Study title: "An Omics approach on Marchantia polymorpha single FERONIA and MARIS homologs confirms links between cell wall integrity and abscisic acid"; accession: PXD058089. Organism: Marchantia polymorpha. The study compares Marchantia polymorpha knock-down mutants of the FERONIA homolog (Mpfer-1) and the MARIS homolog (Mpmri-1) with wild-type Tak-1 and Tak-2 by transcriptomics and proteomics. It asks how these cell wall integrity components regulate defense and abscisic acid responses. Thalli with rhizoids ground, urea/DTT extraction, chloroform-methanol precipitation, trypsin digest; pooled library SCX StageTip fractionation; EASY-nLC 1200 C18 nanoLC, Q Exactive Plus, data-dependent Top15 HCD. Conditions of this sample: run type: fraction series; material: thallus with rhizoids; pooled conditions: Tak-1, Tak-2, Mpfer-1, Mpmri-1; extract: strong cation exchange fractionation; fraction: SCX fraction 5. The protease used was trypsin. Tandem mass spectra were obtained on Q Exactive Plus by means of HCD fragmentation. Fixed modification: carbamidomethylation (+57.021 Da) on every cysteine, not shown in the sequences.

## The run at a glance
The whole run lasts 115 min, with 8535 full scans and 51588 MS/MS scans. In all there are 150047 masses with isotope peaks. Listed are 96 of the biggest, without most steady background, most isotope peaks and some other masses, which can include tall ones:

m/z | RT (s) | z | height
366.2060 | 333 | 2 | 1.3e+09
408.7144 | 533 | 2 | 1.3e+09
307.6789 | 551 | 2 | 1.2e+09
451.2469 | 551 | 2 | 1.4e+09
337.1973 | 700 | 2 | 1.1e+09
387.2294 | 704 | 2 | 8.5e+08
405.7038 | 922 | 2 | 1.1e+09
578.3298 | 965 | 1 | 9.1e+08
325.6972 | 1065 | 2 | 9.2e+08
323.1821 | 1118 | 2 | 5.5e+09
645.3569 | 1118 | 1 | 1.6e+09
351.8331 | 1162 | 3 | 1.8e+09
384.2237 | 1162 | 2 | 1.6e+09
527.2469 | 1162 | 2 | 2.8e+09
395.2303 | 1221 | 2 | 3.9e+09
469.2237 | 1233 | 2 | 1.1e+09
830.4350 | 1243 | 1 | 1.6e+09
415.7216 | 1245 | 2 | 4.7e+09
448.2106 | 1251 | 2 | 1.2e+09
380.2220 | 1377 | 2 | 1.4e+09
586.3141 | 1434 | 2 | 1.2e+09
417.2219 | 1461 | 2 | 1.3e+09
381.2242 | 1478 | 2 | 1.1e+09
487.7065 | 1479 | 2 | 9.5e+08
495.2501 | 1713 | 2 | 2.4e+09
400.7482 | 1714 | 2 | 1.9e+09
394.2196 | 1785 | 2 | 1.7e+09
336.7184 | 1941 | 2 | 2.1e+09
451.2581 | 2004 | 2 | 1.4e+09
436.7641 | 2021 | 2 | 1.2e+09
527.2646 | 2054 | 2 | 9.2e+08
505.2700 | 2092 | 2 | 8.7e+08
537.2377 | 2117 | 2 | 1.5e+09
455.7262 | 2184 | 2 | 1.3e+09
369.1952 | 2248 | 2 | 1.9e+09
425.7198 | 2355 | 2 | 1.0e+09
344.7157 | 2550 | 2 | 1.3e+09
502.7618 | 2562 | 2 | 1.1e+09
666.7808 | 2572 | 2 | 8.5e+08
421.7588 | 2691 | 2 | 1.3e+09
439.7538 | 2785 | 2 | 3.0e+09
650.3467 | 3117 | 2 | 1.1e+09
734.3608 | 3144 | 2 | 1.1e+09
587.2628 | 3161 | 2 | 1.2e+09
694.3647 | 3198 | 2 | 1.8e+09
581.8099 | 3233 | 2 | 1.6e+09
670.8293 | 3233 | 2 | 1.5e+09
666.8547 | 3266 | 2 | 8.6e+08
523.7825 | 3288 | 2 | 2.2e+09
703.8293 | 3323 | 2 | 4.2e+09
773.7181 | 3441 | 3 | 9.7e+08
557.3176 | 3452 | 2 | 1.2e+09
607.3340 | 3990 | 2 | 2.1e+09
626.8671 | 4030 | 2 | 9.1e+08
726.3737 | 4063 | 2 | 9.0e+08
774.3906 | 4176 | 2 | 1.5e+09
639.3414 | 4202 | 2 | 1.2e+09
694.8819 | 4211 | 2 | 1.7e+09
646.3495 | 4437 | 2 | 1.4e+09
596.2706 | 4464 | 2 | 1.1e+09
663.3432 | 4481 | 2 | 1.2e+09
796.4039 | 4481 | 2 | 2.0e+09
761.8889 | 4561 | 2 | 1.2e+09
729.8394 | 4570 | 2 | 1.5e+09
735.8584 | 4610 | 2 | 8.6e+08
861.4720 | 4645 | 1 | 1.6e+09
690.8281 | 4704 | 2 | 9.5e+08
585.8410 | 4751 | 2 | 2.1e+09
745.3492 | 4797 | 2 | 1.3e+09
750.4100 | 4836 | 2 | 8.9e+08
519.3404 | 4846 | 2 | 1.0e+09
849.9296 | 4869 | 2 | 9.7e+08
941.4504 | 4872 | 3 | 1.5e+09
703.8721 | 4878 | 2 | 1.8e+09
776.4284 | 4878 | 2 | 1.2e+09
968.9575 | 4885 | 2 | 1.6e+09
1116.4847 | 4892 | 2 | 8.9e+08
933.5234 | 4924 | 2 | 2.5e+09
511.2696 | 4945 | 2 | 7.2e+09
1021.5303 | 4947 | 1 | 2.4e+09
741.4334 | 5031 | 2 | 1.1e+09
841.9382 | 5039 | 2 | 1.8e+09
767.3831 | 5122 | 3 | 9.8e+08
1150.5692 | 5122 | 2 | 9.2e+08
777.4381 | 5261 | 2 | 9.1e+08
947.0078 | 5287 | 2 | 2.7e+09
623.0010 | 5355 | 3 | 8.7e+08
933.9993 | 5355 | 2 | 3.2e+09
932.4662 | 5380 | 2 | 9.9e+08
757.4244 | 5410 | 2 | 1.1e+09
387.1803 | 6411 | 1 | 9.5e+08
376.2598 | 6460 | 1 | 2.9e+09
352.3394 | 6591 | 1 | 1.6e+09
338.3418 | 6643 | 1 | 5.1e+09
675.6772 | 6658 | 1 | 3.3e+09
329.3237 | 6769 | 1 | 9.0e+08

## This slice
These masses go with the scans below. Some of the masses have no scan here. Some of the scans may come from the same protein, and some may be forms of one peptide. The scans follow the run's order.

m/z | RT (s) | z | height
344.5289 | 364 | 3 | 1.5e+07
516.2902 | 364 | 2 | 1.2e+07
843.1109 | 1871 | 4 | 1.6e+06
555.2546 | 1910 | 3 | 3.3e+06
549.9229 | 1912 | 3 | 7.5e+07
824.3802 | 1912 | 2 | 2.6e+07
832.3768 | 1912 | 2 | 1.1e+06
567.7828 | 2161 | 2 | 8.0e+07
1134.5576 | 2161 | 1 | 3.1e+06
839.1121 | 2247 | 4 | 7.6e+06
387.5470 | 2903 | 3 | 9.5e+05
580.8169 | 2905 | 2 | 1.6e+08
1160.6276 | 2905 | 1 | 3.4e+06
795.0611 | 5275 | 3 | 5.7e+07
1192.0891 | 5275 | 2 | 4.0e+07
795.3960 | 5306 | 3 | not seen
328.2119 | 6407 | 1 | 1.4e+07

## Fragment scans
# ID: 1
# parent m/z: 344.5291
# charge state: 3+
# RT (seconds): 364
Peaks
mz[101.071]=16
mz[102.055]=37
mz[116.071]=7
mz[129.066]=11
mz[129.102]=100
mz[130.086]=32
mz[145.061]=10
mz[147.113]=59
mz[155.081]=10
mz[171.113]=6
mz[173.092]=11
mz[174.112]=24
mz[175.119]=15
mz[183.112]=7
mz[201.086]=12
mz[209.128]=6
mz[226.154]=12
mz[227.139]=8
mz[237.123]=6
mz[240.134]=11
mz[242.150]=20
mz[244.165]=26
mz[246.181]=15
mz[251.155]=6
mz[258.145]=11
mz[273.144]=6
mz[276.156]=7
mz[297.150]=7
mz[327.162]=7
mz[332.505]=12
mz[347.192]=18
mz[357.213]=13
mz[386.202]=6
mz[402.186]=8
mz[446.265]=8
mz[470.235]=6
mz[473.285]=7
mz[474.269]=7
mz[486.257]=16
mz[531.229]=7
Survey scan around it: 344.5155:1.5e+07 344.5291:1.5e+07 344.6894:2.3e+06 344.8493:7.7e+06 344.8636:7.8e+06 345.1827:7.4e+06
Best hit: VKEATQEVK
Confidence: 90%
Alternative assignments: none
Protein: Uncharacterized protein (AXG93_209s1180, A0A176VHK3)
Annotation: 101.071 imm Q, 102.055 imm E, 129.102 y1-H2O, 130.086 y1-NH3, 147.113 y1, 246.181 y2, 357.213 b3, 486.257 y4-NH3

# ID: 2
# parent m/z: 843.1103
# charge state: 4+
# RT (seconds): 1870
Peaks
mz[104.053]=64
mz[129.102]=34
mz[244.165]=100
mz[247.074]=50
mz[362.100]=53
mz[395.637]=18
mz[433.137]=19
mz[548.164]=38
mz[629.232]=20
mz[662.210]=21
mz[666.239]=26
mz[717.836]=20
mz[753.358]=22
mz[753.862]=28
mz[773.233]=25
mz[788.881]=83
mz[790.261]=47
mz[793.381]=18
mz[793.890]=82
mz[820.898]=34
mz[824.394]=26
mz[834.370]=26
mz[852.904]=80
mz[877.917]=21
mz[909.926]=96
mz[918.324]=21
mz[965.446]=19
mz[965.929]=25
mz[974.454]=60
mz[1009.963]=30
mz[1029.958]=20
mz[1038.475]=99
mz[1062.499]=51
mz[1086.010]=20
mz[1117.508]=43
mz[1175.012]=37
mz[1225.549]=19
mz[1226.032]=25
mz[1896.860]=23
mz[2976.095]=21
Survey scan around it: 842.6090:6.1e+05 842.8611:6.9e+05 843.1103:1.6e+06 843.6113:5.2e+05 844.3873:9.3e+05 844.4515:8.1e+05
Best hit: MDDADNQQTDGTGAENGAAADEKPSKM[+15.9949]ETEPK isolated at M+2
Confidence: 98%
Alternative assignments: none
Protein: Uncharacterized protein (AXG93_209s1180, A0A176VHK3)
Annotation: 104.053 imm M, 129.102 y1-H2O, 244.165 y2, 247.074 b2, 362.100 b3, 433.137 b4, 548.164 b5, 662.210 b6, 717.836 y12²⁺, 753.358 y13²⁺, 753.862 y13²⁺+i, 773.233 b7-NH3, 788.881 y14²⁺, 790.261 b7, 824.394 y15²⁺, 852.904 y16²⁺, 909.926 y17²⁺, 918.324 b8, 965.446 y8, 965.929 y18-NH3²⁺, 974.454 y18²⁺, 1009.963 y19²⁺, 1029.958 y20-NH3²⁺, 1038.475 y20²⁺, 1062.499 y9, 1117.508 y22²⁺, 1175.012 y23²⁺, 1225.549 y24²⁺

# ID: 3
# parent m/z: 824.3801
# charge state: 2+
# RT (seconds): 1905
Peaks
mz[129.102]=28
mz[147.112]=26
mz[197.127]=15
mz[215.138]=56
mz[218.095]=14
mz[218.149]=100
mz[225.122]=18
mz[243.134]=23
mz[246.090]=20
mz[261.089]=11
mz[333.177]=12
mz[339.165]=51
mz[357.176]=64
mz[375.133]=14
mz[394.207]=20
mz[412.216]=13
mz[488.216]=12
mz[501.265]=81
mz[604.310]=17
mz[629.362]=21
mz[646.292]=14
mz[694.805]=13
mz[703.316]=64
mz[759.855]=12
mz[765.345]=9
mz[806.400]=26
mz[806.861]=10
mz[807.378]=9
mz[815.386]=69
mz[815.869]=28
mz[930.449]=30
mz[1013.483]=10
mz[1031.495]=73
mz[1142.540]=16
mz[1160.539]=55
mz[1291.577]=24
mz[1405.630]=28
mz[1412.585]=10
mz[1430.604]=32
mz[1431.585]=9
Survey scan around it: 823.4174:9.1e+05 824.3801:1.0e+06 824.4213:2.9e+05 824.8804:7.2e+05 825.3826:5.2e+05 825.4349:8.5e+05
Best hit: EINMETDGEKPADAK
Confidence: 99%
Alternative assignments: none
Protein: Uncharacterized protein (AXG93_209s1180, A0A176VHK3)
Annotation: 129.102 y1-H2O, 147.112 y1, 215.138 a2, 218.095 NM-CO internal, 218.149 y2, 225.122 b2-H2O, 243.134 b2, 246.090 NM internal, 261.089 ME internal, 333.177 y3, 339.165 b3-H2O, 357.176 b3, 375.133 NME internal, 412.216 GEKP internal, 488.216 b4, 501.265 y5, 629.362 y6, 646.292 y12²⁺, 694.805 y13-NH3²⁺, 703.316 y13²⁺, 759.855 y14²⁺, 815.869 precursor-NH3²⁺, 930.449 y9, 1013.483 y10-H2O, 1031.495 y10, 1160.539 y11, 1291.577 y12, 1405.630 y13, 1412.585 b13-H2O, 1430.604 b13

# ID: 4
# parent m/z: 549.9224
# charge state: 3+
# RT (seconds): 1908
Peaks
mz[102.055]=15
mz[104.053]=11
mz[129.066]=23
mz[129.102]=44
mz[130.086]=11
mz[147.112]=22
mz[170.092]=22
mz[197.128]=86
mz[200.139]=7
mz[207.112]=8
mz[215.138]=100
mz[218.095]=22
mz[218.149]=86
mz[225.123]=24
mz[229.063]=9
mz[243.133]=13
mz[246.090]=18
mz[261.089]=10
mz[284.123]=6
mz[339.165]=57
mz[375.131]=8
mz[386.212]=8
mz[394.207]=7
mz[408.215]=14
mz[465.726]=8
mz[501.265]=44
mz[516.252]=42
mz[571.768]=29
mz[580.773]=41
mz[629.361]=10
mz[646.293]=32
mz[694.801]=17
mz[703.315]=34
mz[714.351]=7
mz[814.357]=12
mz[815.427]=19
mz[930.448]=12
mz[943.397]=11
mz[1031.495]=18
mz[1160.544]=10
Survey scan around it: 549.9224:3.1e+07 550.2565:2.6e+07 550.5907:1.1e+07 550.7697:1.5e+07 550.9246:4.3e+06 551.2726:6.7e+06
Same neutral mass as scan 3, at another charge and at about the same time. Shared peaks include that scan's y2, y5, y6, y9, y10, y11, y12²⁺ and y13²⁺.
Best hit: EINMETDGEKPADAK
Confidence: 99%
Alternative assignments: none
Protein: Uncharacterized protein (AXG93_209s1180, A0A176VHK3)
Annotation: 102.055 a1, 104.053 imm M, 129.102 y1-H2O, 130.086 y1-NH3, 147.112 y1, 200.139 y2-H2O, 215.138 a2, 218.095 NM-CO internal, 218.149 y2, 225.123 b2-H2O, 243.133 b2, 246.090 NM internal, 261.089 ME internal, 284.123 PAD internal, 339.165 b3-H2O, 375.131 NME internal, 408.215 y8²⁺, 465.726 y9²⁺, 501.265 y5, 516.252 y10²⁺, 571.768 y11-H2O²⁺, 580.773 y11²⁺, 629.361 y6, 646.293 y12²⁺, 694.801 y13-NH3²⁺, 703.315 y13²⁺, 815.427 y8, 930.448 y9, 1031.495 y10, 1160.544 y11

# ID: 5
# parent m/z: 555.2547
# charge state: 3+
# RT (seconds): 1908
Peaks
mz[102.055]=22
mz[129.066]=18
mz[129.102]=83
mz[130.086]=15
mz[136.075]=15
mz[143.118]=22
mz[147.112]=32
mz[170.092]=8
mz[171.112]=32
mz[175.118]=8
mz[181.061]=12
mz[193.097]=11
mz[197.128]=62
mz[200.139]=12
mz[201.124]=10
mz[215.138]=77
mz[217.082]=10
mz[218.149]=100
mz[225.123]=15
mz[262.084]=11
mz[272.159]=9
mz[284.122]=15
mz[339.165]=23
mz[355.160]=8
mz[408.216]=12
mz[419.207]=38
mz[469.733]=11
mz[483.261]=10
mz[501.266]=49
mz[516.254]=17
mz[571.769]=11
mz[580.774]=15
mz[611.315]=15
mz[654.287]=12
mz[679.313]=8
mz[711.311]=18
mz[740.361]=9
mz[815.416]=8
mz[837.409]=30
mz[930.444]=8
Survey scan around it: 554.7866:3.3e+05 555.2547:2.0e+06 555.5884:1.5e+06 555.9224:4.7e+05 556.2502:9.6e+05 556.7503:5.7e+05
Relative to scan 3, the neutral mass is about 16.00 Da heavier. Shared peaks include scan 3's y1, y2, y5 and y9. Moved by the same mass, divided by the ion's charge: scan 3's y12²⁺ to 654.287, y13²⁺ to 711.311.
Best hit: EINM[+15.9949]ETDGEKPADAK
Confidence: 99%
Alternative assignments: none
Protein: Uncharacterized protein (AXG93_209s1180, A0A176VHK3)
Annotation: 102.055 a1, 129.102 y1-H2O, 130.086 y1-NH3, 147.112 y1, 200.139 y2-H2O, 201.124 y2-NH3, 215.138 a2, 217.082 TD internal, 218.149 y2, 225.123 b2-H2O, 262.084 NM[+15.9949] internal, 284.122 PAD internal, 339.165 b3-H2O, 355.160 PADA internal, 408.216 y8²⁺, 483.261 y5-H2O, 501.266 y5, 516.254 y10²⁺, 571.769 y11-H2O²⁺, 580.774 y11²⁺, 654.287 y12²⁺, 679.313 y13-CH4SO²⁺, 711.311 y13²⁺, 815.416 y8, 930.444 y9
Apparently also in the isolation window: AVTPEATYTR, 2+, precursor 554.79. Ions: 171.112 b2, 175.118 y1, 272.159 b3, 611.315 y5, 740.361 y6, 837.409 y7

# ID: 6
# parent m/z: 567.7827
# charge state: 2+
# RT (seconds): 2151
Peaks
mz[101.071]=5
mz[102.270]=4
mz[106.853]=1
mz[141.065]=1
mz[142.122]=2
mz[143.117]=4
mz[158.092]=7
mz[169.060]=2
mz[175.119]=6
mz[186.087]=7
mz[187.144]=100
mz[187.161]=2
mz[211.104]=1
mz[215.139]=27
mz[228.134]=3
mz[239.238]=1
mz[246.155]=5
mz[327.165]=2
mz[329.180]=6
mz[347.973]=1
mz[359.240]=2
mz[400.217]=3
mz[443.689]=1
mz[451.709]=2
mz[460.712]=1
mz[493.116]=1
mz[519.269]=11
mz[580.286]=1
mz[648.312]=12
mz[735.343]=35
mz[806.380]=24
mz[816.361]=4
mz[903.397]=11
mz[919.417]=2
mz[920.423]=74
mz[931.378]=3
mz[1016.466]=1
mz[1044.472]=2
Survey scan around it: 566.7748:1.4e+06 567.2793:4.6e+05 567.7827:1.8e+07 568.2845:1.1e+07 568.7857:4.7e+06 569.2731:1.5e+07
Best hit: TLNASECIAR
Confidence: 99%
Alternative assignments: none
Protein: Uncharacterized protein (AXG93_209s1180, A0A176VHK3)
Annotation: 158.092 y1-NH3, 175.119 y1, 186.087 NA internal, 187.144 a2, 215.139 b2, 228.134 LN internal, 246.155 y2, 329.180 b3, 359.240 y3, 400.217 b4, 451.709 y8-H2O²⁺, 460.712 y8²⁺, 519.269 y4, 648.312 y5, 735.343 y6, 806.380 y7, 903.397 y8-NH3, 920.423 y8

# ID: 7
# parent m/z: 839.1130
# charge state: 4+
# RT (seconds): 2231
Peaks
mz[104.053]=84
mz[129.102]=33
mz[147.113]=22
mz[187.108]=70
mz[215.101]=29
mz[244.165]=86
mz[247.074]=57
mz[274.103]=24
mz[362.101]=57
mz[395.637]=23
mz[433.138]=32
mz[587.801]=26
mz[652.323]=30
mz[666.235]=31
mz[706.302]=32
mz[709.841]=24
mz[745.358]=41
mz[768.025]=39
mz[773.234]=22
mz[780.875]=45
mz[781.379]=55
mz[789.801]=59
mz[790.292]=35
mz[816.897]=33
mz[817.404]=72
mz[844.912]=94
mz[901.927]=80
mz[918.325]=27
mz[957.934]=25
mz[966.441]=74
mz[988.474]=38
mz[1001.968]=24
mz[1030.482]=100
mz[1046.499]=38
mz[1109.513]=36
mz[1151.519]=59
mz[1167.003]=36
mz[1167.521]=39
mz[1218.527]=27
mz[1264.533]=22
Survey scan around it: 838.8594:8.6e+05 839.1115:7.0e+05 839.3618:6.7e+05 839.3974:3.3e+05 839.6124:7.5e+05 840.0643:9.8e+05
Best hit: MDDADNQQTDGTGAENGAAADEKPSKMETEPK isolated at M+2
Confidence: 99%
Alternative assignments: none
Protein: Uncharacterized protein (AXG93_209s1180, A0A176VHK3)
Annotation: 104.053 imm M, 129.102 y1-H2O, 147.113 y1, 187.108 y3²⁺, 244.165 y2, 247.074 b2, 274.103 TDG internal, 362.101 b3, 433.138 b4, 587.801 y10²⁺, 652.323 y11²⁺, 709.841 y12²⁺, 745.358 y13²⁺, 773.234 b7-NH3, 780.875 y14²⁺, 781.379 y14²⁺+i, 844.912 y16²⁺, 901.927 y17²⁺, 918.325 b8, 957.934 y18-NH3²⁺, 966.441 y18²⁺, 1001.968 y19²⁺, 1030.482 y20²⁺, 1046.499 y9, 1109.513 y22²⁺

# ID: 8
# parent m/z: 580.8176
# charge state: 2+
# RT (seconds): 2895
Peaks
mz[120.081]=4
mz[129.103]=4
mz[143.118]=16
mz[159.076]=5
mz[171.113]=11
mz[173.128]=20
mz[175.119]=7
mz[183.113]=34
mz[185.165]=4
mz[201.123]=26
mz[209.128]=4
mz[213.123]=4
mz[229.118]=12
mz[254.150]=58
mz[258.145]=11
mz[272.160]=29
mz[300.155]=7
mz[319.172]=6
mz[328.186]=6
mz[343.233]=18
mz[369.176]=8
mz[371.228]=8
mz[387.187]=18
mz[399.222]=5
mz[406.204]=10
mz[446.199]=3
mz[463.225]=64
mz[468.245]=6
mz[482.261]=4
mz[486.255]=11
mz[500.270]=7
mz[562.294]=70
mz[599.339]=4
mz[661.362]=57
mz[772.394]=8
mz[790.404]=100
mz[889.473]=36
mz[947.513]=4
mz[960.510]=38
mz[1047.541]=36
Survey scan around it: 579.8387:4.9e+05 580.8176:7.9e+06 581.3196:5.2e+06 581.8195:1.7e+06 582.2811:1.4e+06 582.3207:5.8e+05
Best hit: ISAVEVVGSGSR
Confidence: 99%
Alternative assignments: none
Protein: Uncharacterized protein (AXG93_209s1180, A0A176VHK3)
Annotation: 143.118 AV-CO internal, 159.076 SA internal, 171.113 AV internal, 173.128 a2, 175.119 y1, 183.113 b2-H2O, 201.123 b2, 229.118 VE internal, 254.150 b3-H2O, 258.145 SAV internal, 272.160 b3, 300.155 AVE internal, 319.172 y3, 328.186 VEV internal, 343.233 a4, 371.228 b4, 387.187 SAVE internal, 399.222 AVEV internal, 406.204 y4, 446.199 y5-NH3, 463.225 y5, 482.261 b5-H2O, 500.270 b5, 562.294 y6, 599.339 b6, 661.362 y7, 772.394 y8-H2O, 790.404 y8, 889.473 y9, 960.510 y10, 1047.541 y11

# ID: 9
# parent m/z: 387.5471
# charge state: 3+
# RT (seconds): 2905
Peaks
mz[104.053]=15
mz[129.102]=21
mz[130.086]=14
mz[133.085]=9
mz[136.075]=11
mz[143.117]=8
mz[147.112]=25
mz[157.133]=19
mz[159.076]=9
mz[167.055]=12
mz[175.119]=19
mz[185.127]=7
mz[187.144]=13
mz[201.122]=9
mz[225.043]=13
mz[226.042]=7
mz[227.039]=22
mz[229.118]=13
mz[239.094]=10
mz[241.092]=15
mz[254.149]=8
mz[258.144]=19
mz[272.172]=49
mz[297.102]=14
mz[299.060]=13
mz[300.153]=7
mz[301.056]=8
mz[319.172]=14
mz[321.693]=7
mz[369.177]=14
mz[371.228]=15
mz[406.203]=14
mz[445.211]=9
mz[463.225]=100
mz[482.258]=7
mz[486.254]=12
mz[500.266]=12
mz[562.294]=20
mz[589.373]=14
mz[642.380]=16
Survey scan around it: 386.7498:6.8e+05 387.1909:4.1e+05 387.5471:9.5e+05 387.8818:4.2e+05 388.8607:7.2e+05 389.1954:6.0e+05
The same neutral mass as scan 8, at another charge and at about the same time. The peaks in common include that scan's b2, b4, b5, y1, y3, y4, y5 and y6.
Best hit: ISAVEVVGSGSR
Confidence: 99%
Alternative assignments: none
Protein: Uncharacterized protein (AXG93_209s1180, A0A176VHK3)
Annotation: 175.119 y1, 201.122 b2, 254.149 b3-H2O, 258.144 SAV internal, 300.153 AVE internal, 319.172 y3, 371.228 b4, 406.203 y4, 445.211 y5-H2O, 463.225 y5, 482.258 b5-H2O, 500.266 b5, 562.294 y6

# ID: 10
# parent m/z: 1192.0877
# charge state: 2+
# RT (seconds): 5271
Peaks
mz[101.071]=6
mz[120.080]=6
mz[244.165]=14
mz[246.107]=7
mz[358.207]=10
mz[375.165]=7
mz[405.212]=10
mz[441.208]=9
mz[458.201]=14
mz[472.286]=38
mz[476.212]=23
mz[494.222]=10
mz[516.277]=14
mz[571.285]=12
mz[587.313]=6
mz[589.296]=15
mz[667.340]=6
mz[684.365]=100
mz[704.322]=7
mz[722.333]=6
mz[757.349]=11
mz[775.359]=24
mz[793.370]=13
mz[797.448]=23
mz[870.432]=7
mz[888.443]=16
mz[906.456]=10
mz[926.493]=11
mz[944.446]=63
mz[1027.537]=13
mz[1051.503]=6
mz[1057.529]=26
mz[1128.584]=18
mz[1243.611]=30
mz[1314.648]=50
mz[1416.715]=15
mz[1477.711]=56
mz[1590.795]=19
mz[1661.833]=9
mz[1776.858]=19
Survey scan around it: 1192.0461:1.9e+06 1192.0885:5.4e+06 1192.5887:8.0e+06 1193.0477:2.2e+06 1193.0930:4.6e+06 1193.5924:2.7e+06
Best hit: SGTFTIDALYADTTELPAGTNPK
Confidence: 99%
Alternative assignments: none
Protein: Uncharacterized protein (AXG93_209s1180, A0A176VHK3)
Annotation: 120.080 imm F, 244.165 y2, 246.107 b3, 358.207 y3, 375.165 b4-H2O, 441.208 PAGTN internal, 476.212 b5-H2O, 494.222 b5, 516.277 y5, 587.313 y6, 589.296 b6-H2O, 667.340 y7-NH3, 684.365 y7, 704.322 b7-H2O, 722.333 b7, 775.359 b8-H2O, 793.370 b8, 797.448 y8, 888.443 b9-H2O, 906.456 b9, 926.493 y9, 1027.537 y10, 1051.503 b10-H2O, 1128.584 y11, 1243.611 y12, 1314.648 y13, 1477.711 y14, 1590.795 y15, 1661.833 y16, 1776.858 y17

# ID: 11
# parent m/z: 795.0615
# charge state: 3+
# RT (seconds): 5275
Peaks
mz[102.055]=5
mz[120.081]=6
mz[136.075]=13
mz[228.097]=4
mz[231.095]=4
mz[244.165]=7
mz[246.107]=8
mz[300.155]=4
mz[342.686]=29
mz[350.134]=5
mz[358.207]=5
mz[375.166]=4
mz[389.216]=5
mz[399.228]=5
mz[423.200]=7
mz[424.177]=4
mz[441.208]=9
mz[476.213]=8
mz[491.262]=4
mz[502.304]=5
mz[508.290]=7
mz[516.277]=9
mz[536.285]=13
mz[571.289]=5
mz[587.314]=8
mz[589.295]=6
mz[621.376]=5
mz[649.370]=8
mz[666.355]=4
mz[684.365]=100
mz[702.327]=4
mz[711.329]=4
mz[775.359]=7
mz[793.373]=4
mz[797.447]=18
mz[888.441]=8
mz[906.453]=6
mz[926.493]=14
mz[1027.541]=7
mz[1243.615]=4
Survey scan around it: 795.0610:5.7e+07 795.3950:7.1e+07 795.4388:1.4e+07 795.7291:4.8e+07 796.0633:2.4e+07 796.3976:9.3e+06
The same neutral mass as scan 10, in a different charge state and at about the same time. The peaks in common include scan 10's y3, y5, y6, y7, y8, y9, y10 and y12.
Best hit: SGTFTIDALYADTTELPAGTNPK
Confidence: 99%
Alternative assignments: none
Protein: Uncharacterized protein (AXG93_209s1180, A0A176VHK3)
Annotation: 102.055 imm E, 120.081 imm F, 136.075 imm Y, 228.097 b3-H2O, 231.095 TE internal, 244.165 y2, 246.107 b3, 300.155 IDA internal, 342.686 y7²⁺, 350.134 YAD internal, 358.207 y3, 375.166 b4-H2O, 399.228 y8²⁺, 441.208 PAGTN internal, 476.213 b5-H2O, 516.277 y5, 587.314 y6, 589.295 b6-H2O, 666.355 y7-H2O, 684.365 y7, 775.359 b8-H2O, 793.373 b8, 797.447 y8, 888.441 b9-H2O, 906.453 b9, 926.493 y9, 1027.541 y10, 1243.615 y12

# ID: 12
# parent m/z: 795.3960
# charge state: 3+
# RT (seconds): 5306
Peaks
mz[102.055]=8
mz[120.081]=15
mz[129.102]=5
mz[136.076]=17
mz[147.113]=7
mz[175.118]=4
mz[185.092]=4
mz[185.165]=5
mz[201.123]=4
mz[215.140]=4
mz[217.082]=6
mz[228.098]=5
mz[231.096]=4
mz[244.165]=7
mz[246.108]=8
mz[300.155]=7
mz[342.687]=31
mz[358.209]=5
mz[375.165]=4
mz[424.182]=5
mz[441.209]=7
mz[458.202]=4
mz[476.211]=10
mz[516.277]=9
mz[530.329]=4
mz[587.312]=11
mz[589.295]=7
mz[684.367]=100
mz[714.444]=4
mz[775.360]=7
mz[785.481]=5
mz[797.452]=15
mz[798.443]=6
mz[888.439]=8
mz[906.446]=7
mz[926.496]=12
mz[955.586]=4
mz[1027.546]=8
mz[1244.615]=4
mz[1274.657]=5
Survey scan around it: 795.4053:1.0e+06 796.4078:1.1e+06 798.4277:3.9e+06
Best hit: SGTFTIDALYADTTELPAGTNPK isolated at M+1
Confidence: 99%
Alternative assignments: none
Protein: Uncharacterized protein (AXG93_209s1180, A0A176VHK3)
Annotation: 102.055 imm E, 120.081 imm F, 129.102 y1-H2O, 136.076 imm Y, 147.113 y1, 215.140 TI internal, 217.082 DT internal, 228.098 b3-H2O, 231.096 TE internal, 244.165 y2, 246.108 b3, 300.155 IDA internal, 342.687 y7²⁺, 358.209 y3, 375.165 b4-H2O, 441.209 PAGTN internal, 476.211 b5-H2O, 516.277 y5, 587.312 y6, 589.295 b6-H2O, 684.367 y7, 775.360 b8-H2O, 797.452 y8, 888.439 b9-H2O, 926.496 y9, 1027.546 y10

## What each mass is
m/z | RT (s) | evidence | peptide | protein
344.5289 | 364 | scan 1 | VKEATQEVK | Uncharacterized protein (A0A176VHK3)
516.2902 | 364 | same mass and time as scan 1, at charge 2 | VKEATQEVK | Uncharacterized protein (A0A176VHK3)
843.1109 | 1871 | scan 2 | MDDADNQQTDGTGAENGAAADEKPSKM[+15.9949]ETEPK isolated at M+2 | Uncharacterized protein (A0A176VHK3)
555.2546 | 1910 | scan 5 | EINM[+15.9949]ETDGEKPADAK | Uncharacterized protein (A0A176VHK3)
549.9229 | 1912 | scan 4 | EINMETDGEKPADAK | Uncharacterized protein (A0A176VHK3)
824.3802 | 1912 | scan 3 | EINMETDGEKPADAK | Uncharacterized protein (A0A176VHK3)
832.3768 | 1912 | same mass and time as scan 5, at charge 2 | EINM[+15.9949]ETDGEKPADAK | Uncharacterized protein (A0A176VHK3)
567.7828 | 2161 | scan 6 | TLNASECIAR | Uncharacterized protein (A0A176VHK3)
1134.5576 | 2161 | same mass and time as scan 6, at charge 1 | TLNASECIAR | Uncharacterized protein (A0A176VHK3)
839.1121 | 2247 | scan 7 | MDDADNQQTDGTGAENGAAADEKPSKMETEPK isolated at M+2 | Uncharacterized protein (A0A176VHK3)
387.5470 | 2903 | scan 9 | ISAVEVVGSGSR | Uncharacterized protein (A0A176VHK3)
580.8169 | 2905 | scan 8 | ISAVEVVGSGSR | Uncharacterized protein (A0A176VHK3)
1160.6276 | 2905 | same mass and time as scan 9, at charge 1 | ISAVEVVGSGSR | Uncharacterized protein (A0A176VHK3)
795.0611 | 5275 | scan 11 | SGTFTIDALYADTTELPAGTNPK | Uncharacterized protein (A0A176VHK3)
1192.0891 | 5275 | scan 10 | SGTFTIDALYADTTELPAGTNPK | Uncharacterized protein (A0A176VHK3)
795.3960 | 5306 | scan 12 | SGTFTIDALYADTTELPAGTNPK isolated at M+1 | Uncharacterized protein (A0A176VHK3)
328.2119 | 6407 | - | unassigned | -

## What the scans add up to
- Scans 1, 2, 3, 4, 5, 6, 7, 8, 9, 10, 11 and 12: 6 peptides of Uncharacterized protein (AXG93_209s1180, A0A176VHK3). These scans cover residues 332-343, 362-371, 440-462 and 512-567 of its 842 residues.